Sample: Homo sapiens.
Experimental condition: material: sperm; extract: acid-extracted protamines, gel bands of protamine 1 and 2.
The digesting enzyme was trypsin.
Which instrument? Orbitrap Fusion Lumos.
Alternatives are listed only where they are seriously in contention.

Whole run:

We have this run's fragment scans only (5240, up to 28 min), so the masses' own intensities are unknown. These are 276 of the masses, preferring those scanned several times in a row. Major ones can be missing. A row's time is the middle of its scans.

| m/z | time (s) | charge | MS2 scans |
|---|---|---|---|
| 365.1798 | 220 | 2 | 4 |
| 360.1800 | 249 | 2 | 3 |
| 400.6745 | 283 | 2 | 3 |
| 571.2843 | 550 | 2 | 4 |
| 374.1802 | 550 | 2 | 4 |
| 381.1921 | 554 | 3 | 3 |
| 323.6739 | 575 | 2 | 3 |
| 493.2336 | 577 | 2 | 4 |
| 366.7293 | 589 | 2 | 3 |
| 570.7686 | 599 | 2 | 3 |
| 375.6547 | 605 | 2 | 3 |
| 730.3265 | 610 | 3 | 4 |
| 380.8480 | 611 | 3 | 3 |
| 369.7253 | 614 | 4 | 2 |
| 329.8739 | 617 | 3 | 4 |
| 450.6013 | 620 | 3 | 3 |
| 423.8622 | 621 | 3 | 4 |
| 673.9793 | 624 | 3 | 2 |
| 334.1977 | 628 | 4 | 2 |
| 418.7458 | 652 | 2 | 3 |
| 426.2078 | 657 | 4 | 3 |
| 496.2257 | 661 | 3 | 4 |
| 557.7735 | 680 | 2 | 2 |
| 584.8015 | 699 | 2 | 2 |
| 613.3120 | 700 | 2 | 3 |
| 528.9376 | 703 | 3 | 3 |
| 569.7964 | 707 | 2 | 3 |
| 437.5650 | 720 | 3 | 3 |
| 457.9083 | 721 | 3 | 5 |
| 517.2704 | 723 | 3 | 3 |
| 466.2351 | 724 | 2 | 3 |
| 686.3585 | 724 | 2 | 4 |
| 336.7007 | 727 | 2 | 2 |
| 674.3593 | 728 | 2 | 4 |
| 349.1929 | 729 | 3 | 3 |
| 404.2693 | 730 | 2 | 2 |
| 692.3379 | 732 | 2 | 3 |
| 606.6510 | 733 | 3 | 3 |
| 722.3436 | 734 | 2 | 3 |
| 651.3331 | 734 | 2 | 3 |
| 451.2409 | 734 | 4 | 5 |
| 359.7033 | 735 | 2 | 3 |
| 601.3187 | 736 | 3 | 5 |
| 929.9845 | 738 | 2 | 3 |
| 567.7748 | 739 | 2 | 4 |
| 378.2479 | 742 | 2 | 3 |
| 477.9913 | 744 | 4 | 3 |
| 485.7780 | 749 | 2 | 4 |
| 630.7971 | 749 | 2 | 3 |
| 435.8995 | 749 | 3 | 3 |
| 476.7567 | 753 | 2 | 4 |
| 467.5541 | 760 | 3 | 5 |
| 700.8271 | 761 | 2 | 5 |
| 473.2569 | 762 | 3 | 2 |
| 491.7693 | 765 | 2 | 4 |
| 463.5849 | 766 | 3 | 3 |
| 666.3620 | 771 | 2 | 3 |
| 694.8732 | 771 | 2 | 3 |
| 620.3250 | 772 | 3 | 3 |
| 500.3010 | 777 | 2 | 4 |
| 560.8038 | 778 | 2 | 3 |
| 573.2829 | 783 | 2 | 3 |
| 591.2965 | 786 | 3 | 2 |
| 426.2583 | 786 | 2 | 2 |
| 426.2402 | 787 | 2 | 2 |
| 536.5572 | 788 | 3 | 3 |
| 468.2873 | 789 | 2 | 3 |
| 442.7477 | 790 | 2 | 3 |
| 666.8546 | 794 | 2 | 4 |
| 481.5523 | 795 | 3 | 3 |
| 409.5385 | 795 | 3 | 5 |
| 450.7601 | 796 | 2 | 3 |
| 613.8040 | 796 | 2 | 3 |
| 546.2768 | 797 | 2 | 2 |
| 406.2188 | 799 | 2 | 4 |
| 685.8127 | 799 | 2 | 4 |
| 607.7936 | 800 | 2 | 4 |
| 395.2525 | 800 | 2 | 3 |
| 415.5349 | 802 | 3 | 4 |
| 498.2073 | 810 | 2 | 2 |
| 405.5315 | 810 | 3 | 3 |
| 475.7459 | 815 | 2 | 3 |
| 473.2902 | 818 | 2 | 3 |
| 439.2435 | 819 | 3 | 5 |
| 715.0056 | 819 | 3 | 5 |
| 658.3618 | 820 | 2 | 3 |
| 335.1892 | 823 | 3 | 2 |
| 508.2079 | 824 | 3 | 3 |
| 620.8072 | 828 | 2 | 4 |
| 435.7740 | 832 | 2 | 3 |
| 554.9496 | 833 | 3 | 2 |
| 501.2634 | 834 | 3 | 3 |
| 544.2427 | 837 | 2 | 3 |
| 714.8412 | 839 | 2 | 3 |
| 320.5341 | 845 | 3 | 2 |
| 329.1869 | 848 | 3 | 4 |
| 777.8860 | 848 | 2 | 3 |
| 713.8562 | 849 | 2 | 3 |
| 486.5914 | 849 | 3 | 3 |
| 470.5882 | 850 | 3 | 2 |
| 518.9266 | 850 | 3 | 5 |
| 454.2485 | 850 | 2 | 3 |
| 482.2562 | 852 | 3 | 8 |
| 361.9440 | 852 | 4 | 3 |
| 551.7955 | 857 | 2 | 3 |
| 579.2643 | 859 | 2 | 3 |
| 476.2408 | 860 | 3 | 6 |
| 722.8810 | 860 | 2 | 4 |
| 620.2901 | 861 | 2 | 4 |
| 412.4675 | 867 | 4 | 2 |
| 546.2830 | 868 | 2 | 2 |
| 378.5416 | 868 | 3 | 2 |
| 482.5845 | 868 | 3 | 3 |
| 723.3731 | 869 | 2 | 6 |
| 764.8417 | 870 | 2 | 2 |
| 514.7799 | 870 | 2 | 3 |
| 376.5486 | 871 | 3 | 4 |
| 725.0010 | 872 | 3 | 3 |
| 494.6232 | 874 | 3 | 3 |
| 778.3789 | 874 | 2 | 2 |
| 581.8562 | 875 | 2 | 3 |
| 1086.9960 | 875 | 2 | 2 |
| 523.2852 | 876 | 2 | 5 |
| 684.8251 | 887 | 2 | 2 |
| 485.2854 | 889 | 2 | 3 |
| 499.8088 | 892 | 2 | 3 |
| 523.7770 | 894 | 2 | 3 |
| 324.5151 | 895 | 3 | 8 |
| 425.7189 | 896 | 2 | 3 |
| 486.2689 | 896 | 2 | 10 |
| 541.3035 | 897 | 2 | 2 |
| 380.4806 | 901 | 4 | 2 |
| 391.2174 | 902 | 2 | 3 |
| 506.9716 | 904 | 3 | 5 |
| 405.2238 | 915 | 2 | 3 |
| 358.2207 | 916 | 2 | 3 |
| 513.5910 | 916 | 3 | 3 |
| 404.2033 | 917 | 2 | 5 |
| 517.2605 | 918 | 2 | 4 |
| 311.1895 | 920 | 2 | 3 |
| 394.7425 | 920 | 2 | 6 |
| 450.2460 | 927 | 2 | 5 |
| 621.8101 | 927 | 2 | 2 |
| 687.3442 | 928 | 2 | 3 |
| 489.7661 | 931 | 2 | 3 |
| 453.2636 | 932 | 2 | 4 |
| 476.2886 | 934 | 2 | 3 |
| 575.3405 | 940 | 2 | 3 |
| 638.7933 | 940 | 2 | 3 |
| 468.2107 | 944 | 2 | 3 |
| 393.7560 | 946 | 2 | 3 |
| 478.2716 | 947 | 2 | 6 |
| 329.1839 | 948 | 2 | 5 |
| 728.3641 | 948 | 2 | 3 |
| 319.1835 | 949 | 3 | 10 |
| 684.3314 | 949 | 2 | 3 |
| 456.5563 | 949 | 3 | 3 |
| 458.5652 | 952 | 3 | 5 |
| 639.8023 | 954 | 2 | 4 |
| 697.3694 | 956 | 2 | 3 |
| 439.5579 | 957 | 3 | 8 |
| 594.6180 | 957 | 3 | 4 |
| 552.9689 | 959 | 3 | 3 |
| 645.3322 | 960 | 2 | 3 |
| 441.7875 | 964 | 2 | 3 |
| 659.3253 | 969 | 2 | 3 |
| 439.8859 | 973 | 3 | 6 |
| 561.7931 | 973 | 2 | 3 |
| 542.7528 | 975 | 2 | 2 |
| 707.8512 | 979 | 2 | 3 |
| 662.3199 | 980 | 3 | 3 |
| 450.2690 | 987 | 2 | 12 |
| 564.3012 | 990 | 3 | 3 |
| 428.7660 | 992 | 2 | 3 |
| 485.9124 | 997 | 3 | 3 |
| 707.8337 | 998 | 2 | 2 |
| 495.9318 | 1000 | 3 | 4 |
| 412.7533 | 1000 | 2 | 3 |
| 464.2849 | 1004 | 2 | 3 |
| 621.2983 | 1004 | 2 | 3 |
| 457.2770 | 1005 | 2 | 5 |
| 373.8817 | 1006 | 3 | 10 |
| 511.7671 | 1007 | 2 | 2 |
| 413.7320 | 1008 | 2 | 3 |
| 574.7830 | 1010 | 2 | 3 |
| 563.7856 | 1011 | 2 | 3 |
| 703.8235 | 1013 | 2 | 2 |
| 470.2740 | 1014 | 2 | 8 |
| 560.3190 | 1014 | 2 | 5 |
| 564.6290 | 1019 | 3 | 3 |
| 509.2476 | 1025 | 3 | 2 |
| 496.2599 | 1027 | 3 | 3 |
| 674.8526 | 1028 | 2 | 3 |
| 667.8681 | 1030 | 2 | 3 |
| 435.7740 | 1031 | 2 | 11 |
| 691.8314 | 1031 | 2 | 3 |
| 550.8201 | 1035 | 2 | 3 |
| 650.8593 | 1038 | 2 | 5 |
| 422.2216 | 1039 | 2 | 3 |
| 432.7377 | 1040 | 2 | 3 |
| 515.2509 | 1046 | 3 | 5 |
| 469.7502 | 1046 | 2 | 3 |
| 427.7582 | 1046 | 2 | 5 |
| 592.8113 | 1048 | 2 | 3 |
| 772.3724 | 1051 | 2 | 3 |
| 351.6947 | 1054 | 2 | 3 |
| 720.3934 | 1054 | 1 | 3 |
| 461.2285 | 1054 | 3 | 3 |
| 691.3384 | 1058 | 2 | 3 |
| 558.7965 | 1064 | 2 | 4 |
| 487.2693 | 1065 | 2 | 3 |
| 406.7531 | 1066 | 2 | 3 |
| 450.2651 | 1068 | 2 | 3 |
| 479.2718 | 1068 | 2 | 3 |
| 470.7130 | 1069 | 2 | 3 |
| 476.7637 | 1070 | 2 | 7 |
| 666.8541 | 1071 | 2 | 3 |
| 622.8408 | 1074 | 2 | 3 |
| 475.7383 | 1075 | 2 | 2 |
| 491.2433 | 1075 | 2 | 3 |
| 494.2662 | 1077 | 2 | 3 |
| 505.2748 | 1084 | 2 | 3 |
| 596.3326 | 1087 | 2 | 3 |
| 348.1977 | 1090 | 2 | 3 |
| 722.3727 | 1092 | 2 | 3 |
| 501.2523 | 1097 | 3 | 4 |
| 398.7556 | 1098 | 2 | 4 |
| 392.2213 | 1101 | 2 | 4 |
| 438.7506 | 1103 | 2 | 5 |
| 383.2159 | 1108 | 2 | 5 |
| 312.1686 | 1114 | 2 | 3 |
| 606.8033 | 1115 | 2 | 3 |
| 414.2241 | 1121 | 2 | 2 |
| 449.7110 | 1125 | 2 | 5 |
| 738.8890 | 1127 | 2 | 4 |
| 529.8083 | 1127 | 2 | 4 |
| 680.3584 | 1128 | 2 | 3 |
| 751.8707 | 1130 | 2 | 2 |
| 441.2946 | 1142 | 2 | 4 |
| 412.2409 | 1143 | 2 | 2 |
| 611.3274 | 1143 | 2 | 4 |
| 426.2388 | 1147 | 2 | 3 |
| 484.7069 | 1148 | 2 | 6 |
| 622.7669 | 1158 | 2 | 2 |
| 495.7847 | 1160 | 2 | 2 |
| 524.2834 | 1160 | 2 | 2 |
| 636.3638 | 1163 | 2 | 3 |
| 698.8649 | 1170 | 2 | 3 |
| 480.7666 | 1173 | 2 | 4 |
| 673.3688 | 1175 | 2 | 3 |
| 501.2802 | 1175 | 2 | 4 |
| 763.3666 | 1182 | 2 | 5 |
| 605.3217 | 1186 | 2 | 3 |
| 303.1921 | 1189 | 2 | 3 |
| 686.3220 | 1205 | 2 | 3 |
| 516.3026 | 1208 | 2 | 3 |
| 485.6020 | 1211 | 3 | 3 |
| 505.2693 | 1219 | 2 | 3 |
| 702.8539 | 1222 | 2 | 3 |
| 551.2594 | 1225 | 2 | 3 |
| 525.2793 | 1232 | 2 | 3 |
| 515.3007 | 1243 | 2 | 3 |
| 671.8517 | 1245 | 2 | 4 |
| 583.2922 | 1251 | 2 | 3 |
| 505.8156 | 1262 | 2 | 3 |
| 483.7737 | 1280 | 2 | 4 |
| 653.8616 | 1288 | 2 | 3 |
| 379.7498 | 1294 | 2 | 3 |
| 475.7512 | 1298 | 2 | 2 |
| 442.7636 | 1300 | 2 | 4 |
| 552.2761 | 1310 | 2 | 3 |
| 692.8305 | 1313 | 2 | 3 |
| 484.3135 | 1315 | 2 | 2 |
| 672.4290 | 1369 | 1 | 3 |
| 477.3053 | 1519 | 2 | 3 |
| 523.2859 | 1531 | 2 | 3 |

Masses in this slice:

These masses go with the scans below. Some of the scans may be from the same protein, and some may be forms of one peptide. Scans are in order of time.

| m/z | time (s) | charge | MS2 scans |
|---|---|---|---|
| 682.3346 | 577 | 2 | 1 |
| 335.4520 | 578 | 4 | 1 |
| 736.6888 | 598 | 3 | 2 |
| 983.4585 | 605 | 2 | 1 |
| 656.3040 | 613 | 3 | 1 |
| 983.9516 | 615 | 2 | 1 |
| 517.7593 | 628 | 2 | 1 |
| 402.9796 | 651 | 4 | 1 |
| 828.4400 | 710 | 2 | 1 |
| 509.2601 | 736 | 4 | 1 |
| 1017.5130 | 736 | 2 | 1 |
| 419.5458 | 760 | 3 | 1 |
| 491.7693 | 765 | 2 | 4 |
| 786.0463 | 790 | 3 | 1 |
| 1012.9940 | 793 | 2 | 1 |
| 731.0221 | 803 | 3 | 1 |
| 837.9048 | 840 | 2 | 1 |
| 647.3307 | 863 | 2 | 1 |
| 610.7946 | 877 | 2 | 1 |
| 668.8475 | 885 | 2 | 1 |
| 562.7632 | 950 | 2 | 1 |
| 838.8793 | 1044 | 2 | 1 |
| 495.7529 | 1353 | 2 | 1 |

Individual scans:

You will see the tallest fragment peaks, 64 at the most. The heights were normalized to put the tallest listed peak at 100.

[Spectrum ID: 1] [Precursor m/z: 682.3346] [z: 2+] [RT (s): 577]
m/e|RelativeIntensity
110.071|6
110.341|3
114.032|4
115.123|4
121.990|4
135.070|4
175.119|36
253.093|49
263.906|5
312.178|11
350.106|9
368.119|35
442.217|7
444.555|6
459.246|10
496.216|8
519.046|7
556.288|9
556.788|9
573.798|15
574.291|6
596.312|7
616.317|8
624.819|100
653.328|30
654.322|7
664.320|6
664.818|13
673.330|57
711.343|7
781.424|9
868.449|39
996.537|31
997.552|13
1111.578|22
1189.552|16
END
Candidate sequences:
1. DHDKSKGHFHR | secure, 99%
From: Semenogelin-1 (SEMG1, P04279)
Fragment matches:
175.119 y1
312.178 y2
459.246 y3
596.312 y4
653.328 y5
781.424 y6
868.449 y7
996.537 y8
1111.578 y9
556.288 y9^2
624.819 y10^2
253.093 b2
368.119 b3
496.216 b4
711.343 b6
1189.552 b10
442.217 y3-NH3
350.106 b3-H2O
673.330 parent-H2O^2
110.071 imm. H
556.788 y9^2+i

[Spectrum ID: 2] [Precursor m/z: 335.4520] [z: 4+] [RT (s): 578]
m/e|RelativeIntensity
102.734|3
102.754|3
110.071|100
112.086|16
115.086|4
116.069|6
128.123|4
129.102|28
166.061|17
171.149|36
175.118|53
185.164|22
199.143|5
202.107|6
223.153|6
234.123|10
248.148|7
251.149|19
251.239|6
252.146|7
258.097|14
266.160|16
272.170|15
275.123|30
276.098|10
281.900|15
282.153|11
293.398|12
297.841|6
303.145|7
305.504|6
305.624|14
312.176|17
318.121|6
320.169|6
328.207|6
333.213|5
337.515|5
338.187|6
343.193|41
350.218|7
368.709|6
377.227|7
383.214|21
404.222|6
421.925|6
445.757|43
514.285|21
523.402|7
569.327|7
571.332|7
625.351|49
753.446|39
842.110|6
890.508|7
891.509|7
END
Candidate sequences:
1. VVIHHKGGKAHR | secure, 99%
From: Semenogelin-1 (SEMG1, P04279)
Fragment matches:
175.118 y1
312.176 y2
383.214 y3
625.351 y6
753.446 y7
377.227 y7^2
890.508 y8
445.757 y8^2
514.285 y9^2
343.193 y9^3
199.143 b2
368.709 y7-NH3^2
171.149 a2
223.153 IH-CO internal
251.149 IH internal
266.160 HK internal
275.123 HH internal
350.218 VIH internal
110.071 imm. H
112.086 imm. R-NH3
891.509 y8+i

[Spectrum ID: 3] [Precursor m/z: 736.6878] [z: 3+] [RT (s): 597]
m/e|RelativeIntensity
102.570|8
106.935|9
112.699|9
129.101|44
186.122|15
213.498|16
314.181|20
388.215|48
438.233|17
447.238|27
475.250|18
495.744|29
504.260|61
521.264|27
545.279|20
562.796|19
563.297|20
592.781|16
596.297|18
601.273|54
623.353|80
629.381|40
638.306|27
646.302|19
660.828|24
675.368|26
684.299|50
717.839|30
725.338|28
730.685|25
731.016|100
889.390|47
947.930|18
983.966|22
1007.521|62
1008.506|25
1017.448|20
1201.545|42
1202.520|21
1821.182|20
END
Candidate sequences:
1. GGKAHRGTQNPSQDQGNSPSGK | probable, 90%
From: Semenogelin-1 (SEMG1, P04279)
Fragment matches:
102.570 y2^2
388.215 y4
475.250 y5
646.302 y7
889.390 y9
1017.448 y10
1201.545 y12
601.273 y12^2
947.930 y18^2
314.181 b4
447.238 b9^2
1007.521 b10
504.260 b10^2
596.297 b12^2
717.839 b14^2
129.101 y1-H2O
186.122 y2-H2O
438.233 b9-H2O^2
495.744 b10-NH3^2
730.685 parent-H2O^3
731.016 parent-NH3^3

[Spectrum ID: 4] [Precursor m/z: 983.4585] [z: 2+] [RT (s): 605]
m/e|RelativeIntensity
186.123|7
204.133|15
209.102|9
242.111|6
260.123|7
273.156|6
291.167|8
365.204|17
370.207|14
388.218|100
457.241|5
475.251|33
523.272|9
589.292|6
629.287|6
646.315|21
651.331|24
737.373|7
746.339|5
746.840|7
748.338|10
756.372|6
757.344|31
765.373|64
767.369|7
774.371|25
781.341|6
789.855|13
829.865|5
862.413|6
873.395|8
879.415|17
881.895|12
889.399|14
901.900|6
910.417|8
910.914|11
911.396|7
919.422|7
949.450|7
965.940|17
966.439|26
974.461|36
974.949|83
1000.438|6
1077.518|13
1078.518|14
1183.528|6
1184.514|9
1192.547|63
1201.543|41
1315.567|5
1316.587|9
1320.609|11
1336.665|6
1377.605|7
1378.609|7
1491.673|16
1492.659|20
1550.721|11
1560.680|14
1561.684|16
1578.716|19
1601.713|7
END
Compared with scan 3, the neutral mass is about 242.14 Da lighter. Recurring here: scan 3's y4, y5, y7, y9 and y12. Moved by the same mass: scan 3's b10 to 765.373 (b7 here).
Candidate sequences:
1. AHRGTQNPSQDQGNSPSGK | secure, 99%
From: Semenogelin-1 (SEMG1, P04279)
Fragment matches:
204.133 y2
291.167 y3
388.218 y4
475.251 y5
589.292 y6
646.315 y7
774.371 y8
889.399 y9
1201.543 y12
1315.567 y13
1601.713 y16
879.415 y17^2
209.102 b2
365.204 b3
523.272 b5
651.331 b6
765.373 b7
862.413 b8
949.450 b9
1077.518 b10
1192.547 b11
1320.609 b12
1377.605 b13
1491.673 b14
746.339 b14^2
1578.716 b15
789.855 b15^2
881.895 b17^2
910.417 b18^2
186.123 y2-H2O
273.156 y3-H2O
370.207 y4-H2O
457.241 y5-H2O
629.287 y7-NH3
756.372 y8-H2O
757.344 y8-NH3
1000.438 y10-NH3
1183.528 y12-H2O
1184.514 y12-NH3
748.338 b7-NH3
1560.680 b15-H2O
1561.684 b15-NH3
781.341 b15-NH3^2
829.865 b16-NH3^2
873.395 b17-NH3^2
901.900 b18-NH3^2
974.461 parent-H2O^2
974.949 parent-NH3^2
746.840 b14^2+i
910.914 b18^2+i
1078.518 b10+i
1378.609 b13+i

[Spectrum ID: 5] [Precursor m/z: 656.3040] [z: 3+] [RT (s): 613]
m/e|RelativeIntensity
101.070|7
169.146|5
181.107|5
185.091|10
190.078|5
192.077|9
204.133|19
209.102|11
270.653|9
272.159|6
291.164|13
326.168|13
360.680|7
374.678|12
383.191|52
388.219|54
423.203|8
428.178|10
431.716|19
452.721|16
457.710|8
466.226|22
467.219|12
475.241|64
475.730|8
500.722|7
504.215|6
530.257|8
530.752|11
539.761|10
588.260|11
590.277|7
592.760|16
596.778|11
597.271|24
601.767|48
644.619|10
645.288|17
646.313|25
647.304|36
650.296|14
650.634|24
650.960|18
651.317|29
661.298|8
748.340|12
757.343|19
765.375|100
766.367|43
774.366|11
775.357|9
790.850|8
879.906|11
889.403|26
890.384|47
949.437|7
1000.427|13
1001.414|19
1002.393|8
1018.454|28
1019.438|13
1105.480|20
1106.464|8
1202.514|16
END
Relative to scan 4, this peptide measures about 0.99 Da heavier. Recurring here: scan 4's b2, b7, y2, y3 and y4. Shifted by that mass: scan 4's y6 to 590.277, y7 to 647.304, y8 to 775.357, y9 to 890.384, y12 to 1202.514.
Candidate sequences:
1. AHRGTQNPSQDQGN[Deamidated]SPSGK | uncertain, 50%
2. AHRGTQNPSQDQ[Deamidated]GNSPSGK | outside chance, 35%
3. AHRGTQNPSQ[Deamidated]DQGNSPSGK | outside chance, 15%
Same sequence; the site is what is uncertain.
From: Semenogelin-1 (SEMG1, P04279)
Fragment matches (best match):
204.133 y2
291.164 y3
388.219 y4
590.277 y6
647.304 y7
775.357 y8
890.384 y9
1018.454 y10
1105.480 y11
1202.514 y12
601.767 y12^2
879.906 y17^2
209.102 b2
326.168 b6^2
765.375 b7
383.191 b7^2
431.716 b8^2
475.241 b9^2
596.778 b11^2
757.343 y8-H2O
1000.427 y10-H2O
1001.414 y10-NH3
500.722 y10-H2O^2
592.760 y12-H2O^2
748.340 b7-NH3
374.678 b7-NH3^2
423.203 b8-NH3^2
466.226 b9-H2O^2
530.257 b10-H2O^2
530.752 b10-NH3^2
588.260 b11-NH3^2
181.107 a2
650.296 parent-H2O^3
650.634 parent-NH3^3
185.091 PS internal
428.178 PSQD internal
101.070 imm. Q

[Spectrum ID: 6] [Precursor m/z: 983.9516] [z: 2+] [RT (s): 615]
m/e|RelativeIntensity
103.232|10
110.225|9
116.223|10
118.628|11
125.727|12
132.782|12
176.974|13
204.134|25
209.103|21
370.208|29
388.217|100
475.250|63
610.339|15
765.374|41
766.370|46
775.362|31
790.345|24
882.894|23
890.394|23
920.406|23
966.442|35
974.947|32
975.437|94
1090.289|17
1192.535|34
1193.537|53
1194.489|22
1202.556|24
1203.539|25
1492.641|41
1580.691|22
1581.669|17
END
Compared with scan 4, the neutral mass is about 0.99 Da heavier. The peaks in common include scan 4's b2, b7, b11, y2, y4 and y5. Moved by the same mass, divided by the ion's charge: that scan's b14 to 1492.641, b15^2 to 790.345, y8 to 775.362, y9 to 890.394.
Candidate sequences:
1. AHRGTQNPSQDQGN[Deamidated]SPSGK | probable, 85%
From: Semenogelin-1 (SEMG1, P04279)
Fragment matches:
204.134 y2
388.217 y4
475.250 y5
775.362 y8
890.394 y9
209.103 b2
765.374 b7
1192.535 b11
1492.641 b14
790.345 b15^2
370.208 y4-H2O
974.947 parent-H2O^2
975.437 parent-NH3^2

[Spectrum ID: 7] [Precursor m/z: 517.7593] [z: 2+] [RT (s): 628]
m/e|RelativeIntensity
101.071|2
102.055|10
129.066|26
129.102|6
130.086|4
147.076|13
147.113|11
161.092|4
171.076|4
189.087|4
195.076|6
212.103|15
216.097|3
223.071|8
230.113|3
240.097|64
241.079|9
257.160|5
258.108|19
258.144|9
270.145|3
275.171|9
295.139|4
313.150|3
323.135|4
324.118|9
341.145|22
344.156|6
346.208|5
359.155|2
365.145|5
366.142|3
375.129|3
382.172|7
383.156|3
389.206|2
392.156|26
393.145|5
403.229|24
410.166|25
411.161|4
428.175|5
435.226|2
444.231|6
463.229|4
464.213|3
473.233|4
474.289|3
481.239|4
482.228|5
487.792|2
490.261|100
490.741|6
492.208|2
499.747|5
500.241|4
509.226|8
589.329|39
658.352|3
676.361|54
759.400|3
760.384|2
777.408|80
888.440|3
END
Candidate sequences:
1. EQTSVSGAQK | secure, 99%
From: Semenogelin-1 (SEMG1, P04279)
Fragment matches:
147.113 y1
275.171 y2
346.208 y3
403.229 y4
490.261 y5
589.329 y6
676.361 y7
777.408 y8
389.206 y8^2
258.108 b2
359.155 b3
129.102 y1-H2O
130.086 y1-NH3
257.160 y2-H2O
258.144 y2-NH3
473.233 y5-NH3
658.352 y7-H2O
759.400 y8-H2O
760.384 y8-NH3
888.440 y9-NH3
444.231 y9-H2O^2
240.097 b2-H2O
241.079 b2-NH3
341.145 b3-H2O
428.175 b4-H2O
102.055 a1
230.113 a2
129.066 GA internal
161.092 TS-CO internal
171.076 TS-H2O internal
189.087 TS internal
216.097 SGA internal
344.156 SGAQ internal
101.071 imm. Q

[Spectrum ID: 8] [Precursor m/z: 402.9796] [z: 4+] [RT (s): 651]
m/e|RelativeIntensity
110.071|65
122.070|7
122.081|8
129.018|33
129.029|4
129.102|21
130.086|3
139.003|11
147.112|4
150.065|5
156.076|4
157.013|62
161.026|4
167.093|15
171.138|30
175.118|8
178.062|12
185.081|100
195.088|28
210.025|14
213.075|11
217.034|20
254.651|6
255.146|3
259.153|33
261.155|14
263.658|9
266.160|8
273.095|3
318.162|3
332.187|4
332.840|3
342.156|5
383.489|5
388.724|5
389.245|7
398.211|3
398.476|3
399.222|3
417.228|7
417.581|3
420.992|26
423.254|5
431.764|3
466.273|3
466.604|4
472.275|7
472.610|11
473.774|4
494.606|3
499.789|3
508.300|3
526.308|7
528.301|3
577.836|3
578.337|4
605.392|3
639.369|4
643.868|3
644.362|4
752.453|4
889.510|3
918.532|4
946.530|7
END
Candidate sequences:
1. GHFHRVVIHHKGGK | secure, 99%
From: Semenogelin-1 (SEMG1, P04279)
Fragment matches:
147.112 y1
261.155 y3
389.245 y4
526.308 y5
263.658 y5^2
332.187 y6^2
388.724 y7^2
423.254 y11^3
472.275 y12^3
195.088 b2
342.156 b3
318.162 b5^2
417.228 b7^2
946.530 b8
473.774 b8^2
129.102 y1-H2O
130.086 y1-NH3
255.146 y5-NH3^2
167.093 a2
398.476 parent-H2O^4
110.071 imm. H
472.610 y12^3+i

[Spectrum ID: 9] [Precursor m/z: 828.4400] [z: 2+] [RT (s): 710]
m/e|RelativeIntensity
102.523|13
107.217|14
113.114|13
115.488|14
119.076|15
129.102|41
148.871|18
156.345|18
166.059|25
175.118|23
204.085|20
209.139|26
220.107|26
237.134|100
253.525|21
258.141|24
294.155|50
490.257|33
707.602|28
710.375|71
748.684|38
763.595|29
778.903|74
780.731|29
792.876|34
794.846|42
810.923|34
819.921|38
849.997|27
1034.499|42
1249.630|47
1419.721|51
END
Candidate sequences:
1. VHGLSKEQTSVSGAQK | probable, 90%
From: Semenogelin-1 (SEMG1, P04279)
Fragment matches:
490.257 y5
1034.499 y10
1249.630 y12
1419.721 y14
710.375 y14^2
778.903 y15^2
237.134 b2
294.155 b3
129.102 y1-H2O
258.141 y2-NH3
209.139 a2
819.921 parent-NH3^2

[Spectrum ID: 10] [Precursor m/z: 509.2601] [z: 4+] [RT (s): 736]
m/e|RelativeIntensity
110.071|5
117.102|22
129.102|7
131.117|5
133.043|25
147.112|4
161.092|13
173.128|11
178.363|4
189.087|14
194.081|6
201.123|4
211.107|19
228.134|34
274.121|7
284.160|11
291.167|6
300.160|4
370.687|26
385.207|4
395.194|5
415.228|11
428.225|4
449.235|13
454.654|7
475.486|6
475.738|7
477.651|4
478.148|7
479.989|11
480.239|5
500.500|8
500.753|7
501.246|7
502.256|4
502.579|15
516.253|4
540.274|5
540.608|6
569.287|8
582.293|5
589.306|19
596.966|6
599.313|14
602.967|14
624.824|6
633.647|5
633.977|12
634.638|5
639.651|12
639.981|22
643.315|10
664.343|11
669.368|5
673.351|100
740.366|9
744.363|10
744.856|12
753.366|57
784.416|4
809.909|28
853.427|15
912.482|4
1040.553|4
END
Candidate sequences:
1. VQTSLC[Carbamidomethyl]PAHQDKLQHGSK | secure, 99%
From: Semenogelin-1 (SEMG1, P04279)
Fragment matches:
147.112 y1
291.167 y3
428.225 y4
669.368 y6
912.482 y8
1040.553 y9
589.306 y10^2
624.824 y11^2
673.351 y12^2
449.235 y12^3
753.366 y13^2
502.579 y13^3
809.909 y14^2
540.274 y14^3
853.427 y15^2
569.287 y15^3
602.967 y16^3
228.134 b2
129.102 y1-H2O
664.343 y12-H2O^2
744.363 y13-H2O^2
744.856 y13-NH3^2
211.107 b2-NH3
161.092 TS-CO internal
173.128 SL-CO internal
189.087 TS internal
201.123 SL internal
274.121 LC[Carbamidomethyl] internal
110.071 imm. H
133.043 imm. C(cam)
540.608 y14^3+i

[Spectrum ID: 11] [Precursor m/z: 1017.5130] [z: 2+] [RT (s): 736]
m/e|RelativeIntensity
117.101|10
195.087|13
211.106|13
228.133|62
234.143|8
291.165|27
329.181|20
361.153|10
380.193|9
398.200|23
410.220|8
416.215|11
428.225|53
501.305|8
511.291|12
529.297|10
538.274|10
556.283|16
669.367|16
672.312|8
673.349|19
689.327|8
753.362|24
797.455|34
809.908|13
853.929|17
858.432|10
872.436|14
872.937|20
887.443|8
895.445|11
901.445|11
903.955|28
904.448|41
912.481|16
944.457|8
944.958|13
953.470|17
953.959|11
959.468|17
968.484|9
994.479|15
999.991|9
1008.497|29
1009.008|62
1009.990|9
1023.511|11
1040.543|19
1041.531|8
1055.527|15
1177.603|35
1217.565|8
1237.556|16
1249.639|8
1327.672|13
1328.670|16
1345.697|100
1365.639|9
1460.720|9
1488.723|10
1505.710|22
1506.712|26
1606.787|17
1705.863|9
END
Same neutral mass as scan 10, at another charge and at about the same time. Shared peaks include that scan's y3, y4, y6, y8, y9, y12^2, y13^2 and y14^2.
Candidate sequences:
1. VQTSLC[Carbamidomethyl]PAHQDKLQHGSK | secure, 99%
From: Semenogelin-1 (SEMG1, P04279)
Fragment matches:
234.143 y2
291.165 y3
428.225 y4
556.283 y5
669.367 y6
797.455 y7
912.481 y8
1040.543 y9
1177.603 y10
1345.697 y12
673.349 y12^2
1505.710 y13
753.362 y13^2
809.908 y14^2
1705.863 y15
903.955 y16^2
228.133 b2
329.181 b3
416.215 b4
529.297 b5
689.327 b6
994.479 b9
1237.556 b11
1365.639 b12
1606.787 b14
872.436 b15^2
944.457 b17^2
410.220 y4-H2O
538.274 y5-H2O
895.445 y8-NH3
1023.511 y9-NH3
1327.672 y12-H2O
1328.670 y12-NH3
1488.723 y13-NH3
959.468 y17-NH3^2
211.106 b2-NH3
398.200 b4-H2O
511.291 b5-H2O
672.312 b6-NH3
1460.720 b13-H2O
501.305 a5
1008.497 parent-H2O^2
1009.008 parent-NH3^2
195.087 HG internal
361.153 SLC[Carbamidomethyl] internal
872.937 b15^2+i
944.958 b17^2+i
1506.712 y13+i

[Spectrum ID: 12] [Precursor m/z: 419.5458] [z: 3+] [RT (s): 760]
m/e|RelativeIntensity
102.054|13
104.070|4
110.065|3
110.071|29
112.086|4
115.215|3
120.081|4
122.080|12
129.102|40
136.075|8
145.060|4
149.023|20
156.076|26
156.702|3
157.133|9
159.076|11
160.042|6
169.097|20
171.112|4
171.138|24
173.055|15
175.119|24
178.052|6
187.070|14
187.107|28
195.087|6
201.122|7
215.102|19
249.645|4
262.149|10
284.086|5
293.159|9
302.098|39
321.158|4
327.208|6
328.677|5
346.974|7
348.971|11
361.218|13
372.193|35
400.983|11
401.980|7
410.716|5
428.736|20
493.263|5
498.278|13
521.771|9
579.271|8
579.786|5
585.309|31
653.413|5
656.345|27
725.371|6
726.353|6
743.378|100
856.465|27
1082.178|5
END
Candidate sequences:
1. VDGEISASHVSR | secure, 99%
From: Ropporin-1A (ROPN1, Q9HAT0)
Fragment matches:
175.119 y1
262.149 y2
361.218 y3
498.278 y4
249.645 y4^2
585.309 y5
293.159 y5^2
656.345 y6
328.677 y6^2
743.378 y7
372.193 y7^2
856.465 y8
428.736 y8^2
493.263 y9^2
521.771 y10^2
215.102 b2
725.371 y7-H2O
726.353 y7-NH3
187.107 a2
145.060 DG-CO internal
159.076 SA internal
173.055 DG internal
187.070 GE internal
201.122 IS internal
284.086 DGE-H2O internal
302.098 DGE internal
102.054 imm. E
110.071 imm. H
112.086 imm. R-NH3

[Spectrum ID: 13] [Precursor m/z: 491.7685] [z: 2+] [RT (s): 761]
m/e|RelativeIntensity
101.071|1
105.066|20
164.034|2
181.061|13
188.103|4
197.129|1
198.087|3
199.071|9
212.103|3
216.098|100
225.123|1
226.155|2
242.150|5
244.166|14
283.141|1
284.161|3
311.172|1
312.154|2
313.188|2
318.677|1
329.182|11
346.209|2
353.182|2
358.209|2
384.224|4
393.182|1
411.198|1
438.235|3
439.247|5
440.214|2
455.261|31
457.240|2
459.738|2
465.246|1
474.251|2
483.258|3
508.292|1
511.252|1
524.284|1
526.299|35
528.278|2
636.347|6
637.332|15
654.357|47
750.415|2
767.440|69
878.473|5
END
Candidate sequences:
1. SQIQAPNPK | secure, 99%
From: Semenogelin-1 (SEMG1, P04279)
Fragment matches:
244.166 y2
358.209 y3
455.261 y4
526.299 y5
654.357 y6
767.440 y7
384.224 y7^2
216.098 b2
329.182 b3
457.240 b4
528.278 b5
226.155 y2-H2O
438.235 y4-NH3
637.332 y6-NH3
750.415 y7-NH3
878.473 y8-NH3
198.087 b2-H2O
199.071 b2-NH3
311.172 b3-H2O
312.154 b3-NH3
440.214 b4-NH3
511.252 b5-NH3
188.103 a2
483.258 parent-NH3^2
212.103 PN internal
242.150 QI internal
283.141 APN internal
313.188 IQA internal
411.198 QAPN internal
101.071 imm. Q

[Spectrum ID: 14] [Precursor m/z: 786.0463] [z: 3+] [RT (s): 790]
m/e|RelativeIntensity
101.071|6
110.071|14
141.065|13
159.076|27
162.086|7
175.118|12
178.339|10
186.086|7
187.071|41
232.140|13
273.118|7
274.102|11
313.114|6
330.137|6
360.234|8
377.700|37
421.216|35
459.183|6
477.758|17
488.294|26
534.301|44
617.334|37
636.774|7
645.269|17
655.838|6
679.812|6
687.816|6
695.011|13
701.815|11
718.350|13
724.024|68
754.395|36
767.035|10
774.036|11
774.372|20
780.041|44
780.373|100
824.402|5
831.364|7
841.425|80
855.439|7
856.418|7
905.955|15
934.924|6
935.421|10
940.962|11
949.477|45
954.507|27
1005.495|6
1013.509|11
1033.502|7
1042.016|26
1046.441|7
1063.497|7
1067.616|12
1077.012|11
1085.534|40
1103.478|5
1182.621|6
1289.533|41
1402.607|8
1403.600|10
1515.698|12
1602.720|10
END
Candidate sequences:
1. GESGQSTNREQDLLSHEQKGR | secure, 99%
From: Semenogelin-1 (SEMG1, P04279)
Fragment matches:
175.118 y1
232.140 y2
360.234 y3
488.294 y4
617.334 y5
754.395 y6
377.700 y6^2
841.425 y7
421.216 y7^2
954.507 y8
477.758 y8^2
534.301 y9^2
1182.621 y10
655.838 y11^2
855.439 y14^2
905.955 y15^2
949.477 y16^2
1013.509 y17^2
1042.016 y18^2
695.011 y18^3
1085.534 y19^2
724.024 y19^3
767.035 y20^3
187.071 b2
274.102 b3
459.183 b5
1046.441 b10
1289.533 b12
645.269 b12^2
1402.607 b13
701.815 b13^2
1515.698 b14
1602.720 b15
934.924 b17^2
824.402 y7-NH3
940.962 y16-NH3^2
1033.502 y18-NH3^2
1077.012 y19-NH3^2
313.114 b4-H2O
159.076 a2
780.041 parent-H2O^3
780.373 parent-NH3^3
186.086 GQ internal
273.118 SGQ internal
101.071 imm. Q
110.071 imm. H
935.421 b17^2+i
1403.600 b13+i

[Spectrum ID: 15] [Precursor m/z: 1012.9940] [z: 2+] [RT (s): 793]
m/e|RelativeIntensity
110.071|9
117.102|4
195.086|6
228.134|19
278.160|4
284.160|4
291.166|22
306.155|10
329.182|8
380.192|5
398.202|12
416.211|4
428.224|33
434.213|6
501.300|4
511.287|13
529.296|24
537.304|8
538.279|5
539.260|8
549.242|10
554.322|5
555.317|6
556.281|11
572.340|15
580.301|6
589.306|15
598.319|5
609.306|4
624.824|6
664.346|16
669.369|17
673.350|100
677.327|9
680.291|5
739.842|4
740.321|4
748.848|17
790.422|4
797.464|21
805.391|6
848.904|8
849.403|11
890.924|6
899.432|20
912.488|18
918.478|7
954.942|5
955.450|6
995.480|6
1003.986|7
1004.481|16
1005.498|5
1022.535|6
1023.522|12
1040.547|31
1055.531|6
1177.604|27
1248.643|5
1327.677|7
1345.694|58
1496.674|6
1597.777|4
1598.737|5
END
Relative to scan 10, this peptide measures about 9.04 Da lighter. Recurring here: that scan's y3, y4, y6, y8, y9, y10^2, y11^2 and y12^2. Moved by the same mass, divided by the ion's charge: that scan's y13^2 to 748.848, y14^2 to 805.391, y15^2 to 848.904.
Candidate sequences:
1. VQTSLC[Trioxidation]PAHQDKLQHGSK | probable, 90%
From: Semenogelin-1 (SEMG1, P04279)
Fragment matches:
291.166 y3
428.224 y4
556.281 y5
669.369 y6
797.464 y7
912.488 y8
1040.547 y9
1177.604 y10
589.306 y10^2
1248.643 y11
624.824 y11^2
1345.694 y12
673.350 y12^2
748.848 y13^2
805.391 y14^2
848.904 y15^2
899.432 y16^2
228.134 b2
329.182 b3
416.211 b4
529.296 b5
680.291 b6
539.260 y5-NH3
1022.535 y9-H2O
1023.522 y9-NH3
580.301 y10-H2O^2
1327.677 y12-H2O
664.346 y12-H2O^2
739.842 y13-H2O^2
890.924 y16-NH3^2
954.942 y17-NH3^2
398.202 b4-H2O
511.287 b5-H2O
501.300 a5
1003.986 parent-H2O^2
1004.481 parent-NH3^2
195.086 HG internal
306.155 PAH internal
434.213 PAHQ internal
549.242 PAHQD internal
110.071 imm. H
849.403 y15^2+i
955.450 y17-NH3^2+i

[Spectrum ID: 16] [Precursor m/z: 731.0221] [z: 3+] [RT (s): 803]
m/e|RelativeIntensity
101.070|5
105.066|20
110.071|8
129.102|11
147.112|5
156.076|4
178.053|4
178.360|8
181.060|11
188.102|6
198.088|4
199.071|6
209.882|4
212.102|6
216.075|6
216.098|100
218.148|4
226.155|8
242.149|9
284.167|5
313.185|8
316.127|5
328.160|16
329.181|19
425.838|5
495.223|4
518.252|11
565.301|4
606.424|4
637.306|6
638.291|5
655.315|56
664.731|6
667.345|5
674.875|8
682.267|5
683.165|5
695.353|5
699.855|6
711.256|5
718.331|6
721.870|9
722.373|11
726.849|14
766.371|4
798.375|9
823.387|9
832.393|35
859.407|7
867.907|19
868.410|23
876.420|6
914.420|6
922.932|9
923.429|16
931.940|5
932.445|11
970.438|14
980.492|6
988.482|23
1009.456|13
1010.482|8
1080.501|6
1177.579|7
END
Against scan 13, the neutral mass is about 1208.52 Da heavier. The peaks in common include scan 13's b2 and b3. Shifted by that mass, divided by the ion's charge: scan 13's y7^2 to 988.482 (y17^2 here).
Candidate sequences:
1. SQIQAPNPKQEPW[Dioxidation]HGENAK | probable, 85%
From: Semenogelin-1 (SEMG1, P04279)
Fragment matches:
147.112 y1
218.148 y2
518.252 y5
655.315 y6
328.160 y6^2
970.438 y8
726.849 y12^2
832.393 y14^2
867.907 y15^2
931.940 y16^2
988.482 y17^2
216.098 b2
329.181 b3
129.102 y1-H2O
637.306 y6-H2O
638.291 y6-NH3
718.331 y12-NH3^2
823.387 y14-H2O^2
922.932 y16-H2O^2
923.429 y16-NH3^2
198.088 b2-H2O
199.071 b2-NH3
188.102 a2
212.102 PN internal
226.155 PK internal
242.149 QI internal
313.185 IQA internal
316.127 PW[Dioxidation] internal
798.375 PKQEPW[Dioxidation] internal
101.070 imm. Q
110.071 imm. H
868.410 y15^2+i
932.445 y16^2+i

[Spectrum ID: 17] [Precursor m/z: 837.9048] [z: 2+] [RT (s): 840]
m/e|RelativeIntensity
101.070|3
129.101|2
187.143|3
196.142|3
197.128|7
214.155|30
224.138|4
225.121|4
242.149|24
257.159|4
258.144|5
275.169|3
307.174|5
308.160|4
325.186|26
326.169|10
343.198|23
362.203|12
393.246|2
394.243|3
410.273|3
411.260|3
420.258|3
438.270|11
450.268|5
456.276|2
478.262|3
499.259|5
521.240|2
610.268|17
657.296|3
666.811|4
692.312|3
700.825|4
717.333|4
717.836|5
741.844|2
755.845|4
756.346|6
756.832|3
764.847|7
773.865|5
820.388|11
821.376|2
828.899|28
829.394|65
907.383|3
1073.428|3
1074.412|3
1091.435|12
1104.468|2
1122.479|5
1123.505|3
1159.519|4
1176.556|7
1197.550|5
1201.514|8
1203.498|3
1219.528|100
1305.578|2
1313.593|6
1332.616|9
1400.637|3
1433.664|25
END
Candidate sequences:
1. QITIPSQEQEHSQK plus a sodium ion in place of a proton (+21.982 Da), site not determined | probable, 90%
From: Semenogelin-1 (SEMG1, P04279)
Fragment matches:
275.169 y2
362.203 y3
499.259 y4
907.383 y7
1122.479 y9
1219.528 y10
610.268 y10^2
1332.616 y11
666.811 y11^2
1433.664 y12
717.333 y12^2
773.865 y13^2
242.149 b2
343.198 b3
456.276 b4
1176.556 b10
1313.593 b11
657.296 b11^2
1400.637 b12
700.825 b12^2
764.847 b13^2
129.101 y1-H2O
257.159 y2-H2O
258.144 y2-NH3
1104.468 y9-H2O
1201.514 y10-H2O
224.138 b2-H2O
225.121 b2-NH3
325.186 b3-H2O
326.169 b3-NH3
438.270 b4-H2O
1159.519 b10-NH3
692.312 b12-NH3^2
755.845 b13-H2O^2
756.346 b13-NH3^2
101.070 a1
214.155 a2
828.899 parent-H2O^2
829.394 parent-NH3^2
717.836 y12^2+i

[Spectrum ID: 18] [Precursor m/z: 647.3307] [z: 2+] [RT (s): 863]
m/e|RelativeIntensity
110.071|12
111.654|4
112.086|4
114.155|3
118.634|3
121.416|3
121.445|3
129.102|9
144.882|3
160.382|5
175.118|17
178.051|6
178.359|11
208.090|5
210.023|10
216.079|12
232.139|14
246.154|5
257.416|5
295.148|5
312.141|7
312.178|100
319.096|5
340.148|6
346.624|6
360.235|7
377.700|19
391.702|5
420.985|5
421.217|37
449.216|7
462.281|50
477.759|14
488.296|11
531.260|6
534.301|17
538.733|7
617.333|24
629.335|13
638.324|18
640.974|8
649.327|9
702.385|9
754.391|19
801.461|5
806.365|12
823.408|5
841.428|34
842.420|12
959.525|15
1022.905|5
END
Compared with scan 14, the neutral mass is about 1062.47 Da lighter. Shared peaks include that scan's y4, y5, y6, y6^2, y7, y7^2, y8^2 and y9^2.
Candidate sequences:
1. [Gln->pyro-Glu]-QDLLSHEQKGR | secure, 99%
From: Semenogelin-1 (SEMG1, P04279) (or a close relative)
Fragment matches:
175.118 y1
232.139 y2
360.235 y3
488.296 y4
617.333 y5
754.391 y6
377.700 y6^2
841.428 y7
421.217 y7^2
477.759 y8^2
534.301 y9^2
340.148 b3
806.365 b7
823.408 y7-H2O
638.324 parent-H2O^2
110.071 imm. H
112.086 imm. R-NH3

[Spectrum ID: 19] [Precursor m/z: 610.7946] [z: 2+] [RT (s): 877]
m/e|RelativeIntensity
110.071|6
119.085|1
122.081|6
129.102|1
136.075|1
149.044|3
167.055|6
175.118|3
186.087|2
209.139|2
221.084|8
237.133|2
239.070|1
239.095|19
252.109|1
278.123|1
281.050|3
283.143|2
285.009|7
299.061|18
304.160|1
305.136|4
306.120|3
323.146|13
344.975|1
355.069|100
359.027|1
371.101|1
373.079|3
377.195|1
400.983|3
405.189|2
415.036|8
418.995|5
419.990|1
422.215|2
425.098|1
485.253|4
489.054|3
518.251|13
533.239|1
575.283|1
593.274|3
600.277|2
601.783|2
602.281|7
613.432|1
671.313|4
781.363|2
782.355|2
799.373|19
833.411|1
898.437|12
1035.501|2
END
Candidate sequences:
1. ANHVQADFYR | secure, 99%
From: Cilia- and flagella-associated protein 90 (CFAP90, A4QMS7)
Fragment matches:
175.118 y1
485.253 y3
600.277 y4
671.313 y5
799.373 y6
898.437 y7
1035.501 y8
518.251 y8^2
575.283 y9^2
186.087 b2
323.146 b3
422.215 b4
781.363 y6-H2O
782.355 y6-NH3
305.136 b3-H2O
306.120 b3-NH3
405.189 b4-NH3
533.239 b5-NH3
601.783 parent-H2O^2
602.281 parent-NH3^2
110.071 imm. H
136.075 imm. Y

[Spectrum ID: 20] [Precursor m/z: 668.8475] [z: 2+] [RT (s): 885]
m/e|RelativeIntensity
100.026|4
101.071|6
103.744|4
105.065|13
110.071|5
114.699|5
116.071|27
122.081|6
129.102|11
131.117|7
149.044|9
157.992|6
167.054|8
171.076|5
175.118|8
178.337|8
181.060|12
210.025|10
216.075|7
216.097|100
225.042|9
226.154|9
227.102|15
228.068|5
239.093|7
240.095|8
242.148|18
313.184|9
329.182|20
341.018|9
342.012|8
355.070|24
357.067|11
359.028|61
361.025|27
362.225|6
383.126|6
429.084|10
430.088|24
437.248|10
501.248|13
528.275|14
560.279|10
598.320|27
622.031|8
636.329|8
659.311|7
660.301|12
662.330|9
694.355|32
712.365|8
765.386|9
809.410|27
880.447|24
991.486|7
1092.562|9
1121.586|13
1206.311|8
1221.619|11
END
Compared with scan 13, this peptide measures about 354.16 Da heavier. Shared peaks include scan 13's b2, b3 and b5. Moved by the same mass: that scan's y2 to 598.320 (y5 here), y3 to 712.365 (y6 here), y4 to 809.410 (y7 here), y5 to 880.447 (y8 here), y7 to 1121.586 (y10 here).
Candidate sequences:
1. SQIQAPNPKQEP | secure, 99%
From: Semenogelin-1 (SEMG1, P04279)
Fragment matches:
116.071 y1
598.320 y5
712.365 y6
809.410 y7
880.447 y8
1121.586 y10
216.097 b2
329.182 b3
528.275 b5
1092.562 b10
1221.619 b11
227.102 y2-H2O
694.355 y6-H2O
991.486 y9-NH3
226.154 PK internal
242.148 QI internal
313.184 IQA internal
437.248 PNPK internal
101.071 imm. Q

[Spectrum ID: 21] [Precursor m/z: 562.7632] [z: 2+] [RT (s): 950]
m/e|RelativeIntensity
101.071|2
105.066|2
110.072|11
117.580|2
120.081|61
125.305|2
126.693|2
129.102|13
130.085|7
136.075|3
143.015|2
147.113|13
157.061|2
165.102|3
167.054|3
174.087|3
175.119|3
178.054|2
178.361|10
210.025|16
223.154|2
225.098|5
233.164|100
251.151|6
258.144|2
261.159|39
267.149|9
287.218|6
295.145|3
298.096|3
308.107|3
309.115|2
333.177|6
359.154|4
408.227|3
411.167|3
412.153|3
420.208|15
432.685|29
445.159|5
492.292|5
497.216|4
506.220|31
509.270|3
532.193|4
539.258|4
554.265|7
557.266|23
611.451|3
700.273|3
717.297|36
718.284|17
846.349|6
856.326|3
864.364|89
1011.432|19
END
Candidate sequences:
1. LFFC[Carbamidomethyl]HSGEK | secure, 99%
From: Isoform EP2D of Sperm-associated antigen 11B (SPAG11B, Q08648-4) (or a close relative)
Fragment matches:
147.113 y1
333.177 y3
420.208 y4
557.266 y5
717.297 y6
359.154 y6^2
864.364 y7
432.685 y7^2
1011.432 y8
506.220 y8^2
261.159 b2
408.227 b3
129.102 y1-H2O
130.085 y1-NH3
258.144 y2-H2O
539.258 y5-H2O
700.273 y6-NH3
846.349 y7-H2O
497.216 y8-H2O^2
233.164 a2
225.098 HS internal
267.149 FF-CO internal
295.145 FF internal
298.096 C[Carbamidomethyl]H internal
308.107 FC[Carbamidomethyl] internal
532.193 FC[Carbamidomethyl]HS internal
110.072 imm. H
120.081 imm. F

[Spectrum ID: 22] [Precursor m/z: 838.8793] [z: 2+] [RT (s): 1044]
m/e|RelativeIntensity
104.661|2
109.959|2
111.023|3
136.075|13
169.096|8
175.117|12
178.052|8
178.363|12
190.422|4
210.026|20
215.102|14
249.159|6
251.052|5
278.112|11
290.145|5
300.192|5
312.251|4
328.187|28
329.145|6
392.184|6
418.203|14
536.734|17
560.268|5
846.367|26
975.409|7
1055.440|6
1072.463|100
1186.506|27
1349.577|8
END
Candidate sequences:
1. VDLYNPEGQQDQDR | secure, 99%
From: A-kinase anchor protein 4 (AKAP4, Q5JQC9)
Fragment matches:
175.117 y1
290.145 y2
418.203 y3
846.367 y7
975.409 y8
1072.463 y9
536.734 y9^2
1186.506 y10
1349.577 y11
215.102 b2
328.187 b3
1055.440 y9-NH3
300.192 a3
278.112 YN internal
136.075 imm. Y

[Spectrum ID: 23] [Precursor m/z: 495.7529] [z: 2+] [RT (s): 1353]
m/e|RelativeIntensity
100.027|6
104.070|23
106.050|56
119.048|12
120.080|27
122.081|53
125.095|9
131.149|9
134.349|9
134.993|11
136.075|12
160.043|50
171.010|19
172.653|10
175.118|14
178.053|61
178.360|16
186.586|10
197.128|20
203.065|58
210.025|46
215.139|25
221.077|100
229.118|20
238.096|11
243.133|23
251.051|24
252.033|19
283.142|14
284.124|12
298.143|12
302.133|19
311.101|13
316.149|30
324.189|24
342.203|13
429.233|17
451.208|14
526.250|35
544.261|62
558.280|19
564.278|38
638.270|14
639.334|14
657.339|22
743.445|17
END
Candidate sequences:
1. EIVSDLIDS | secure, 99%
From: A-kinase anchor protein 4 (AKAP4, Q5JQC9)
Fragment matches:
106.050 y1
221.077 y2
243.133 b2
342.203 b3
429.233 b4
544.261 b5
657.339 b6
203.065 y2-H2O
316.149 y3-H2O
324.189 b3-H2O
526.250 b5-H2O
639.334 b6-H2O
215.139 a2
229.118 DL internal
284.124 VSD-H2O internal
302.133 VSD internal

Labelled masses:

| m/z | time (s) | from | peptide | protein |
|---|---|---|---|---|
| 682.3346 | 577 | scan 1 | DHDKSKGHFHR | SEMG1 |
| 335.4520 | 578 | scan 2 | VVIHHKGGKAHR | SEMG1 |
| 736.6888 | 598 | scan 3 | GGKAHRGTQNPSQDQGNSPSGK | SEMG1 |
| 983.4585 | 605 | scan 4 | AHRGTQNPSQDQGNSPSGK | SEMG1 |
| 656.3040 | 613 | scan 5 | AHRGTQNPSQDQGN[Deamidated]SPSGK (site uncertain) | SEMG1 |
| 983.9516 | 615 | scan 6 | AHRGTQNPSQDQGN[Deamidated]SPSGK | SEMG1 |
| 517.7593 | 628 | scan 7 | EQTSVSGAQK | SEMG1 |
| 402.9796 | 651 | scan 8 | GHFHRVVIHHKGGK | SEMG1 |
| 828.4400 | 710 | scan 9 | VHGLSKEQTSVSGAQK | SEMG1 |
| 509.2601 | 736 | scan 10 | VQTSLC[Carbamidomethyl]PAHQDKLQHGSK | SEMG1 |
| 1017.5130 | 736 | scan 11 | VQTSLC[Carbamidomethyl]PAHQDKLQHGSK | SEMG1 |
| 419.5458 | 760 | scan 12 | VDGEISASHVSR | ROPN1 |
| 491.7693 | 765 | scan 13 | SQIQAPNPK | SEMG1 |
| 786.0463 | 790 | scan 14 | GESGQSTNREQDLLSHEQKGR | SEMG1 |
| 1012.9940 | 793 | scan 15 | VQTSLC[Trioxidation]PAHQDKLQHGSK | SEMG1 |
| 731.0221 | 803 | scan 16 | SQIQAPNPKQEPW[Dioxidation]HGENAK | SEMG1 |
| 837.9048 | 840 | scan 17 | QITIPSQEQEHSQK plus a sodium ion in place of a proton (+21.982 Da), site not determined | SEMG1 |
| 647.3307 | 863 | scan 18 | [Gln->pyro-Glu]-QDLLSHEQKGR | SEMG1 (or a close relative) |
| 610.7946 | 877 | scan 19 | ANHVQADFYR | CFAP90 |
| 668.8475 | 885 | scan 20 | SQIQAPNPKQEP | SEMG1 |
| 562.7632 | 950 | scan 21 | LFFC[Carbamidomethyl]HSGEK | SPAG11B (or a close relative) |
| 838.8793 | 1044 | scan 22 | VDLYNPEGQQDQDR | AKAP4 |
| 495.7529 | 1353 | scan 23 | EIVSDLIDS | AKAP4 |

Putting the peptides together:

- Scans 1, 2, 3, 4, 5, 6, 7, 8, 9, 10, 11, 13, 14, 15, 16, 17, 18 and 20: 14 peptides of Semenogelin-1 (SEMG1, P04279). These scans cover residues 115-153, 168-183, 234-251, 329-342 and 386-425 of its 462 residues. 1 of the peptides could also come from a close relative.
- Scans 22 and 23: 2 peptides of A-kinase anchor protein 4 (AKAP4, Q5JQC9). These scans cover residues 26-39 and 377-385 of its 854 residues.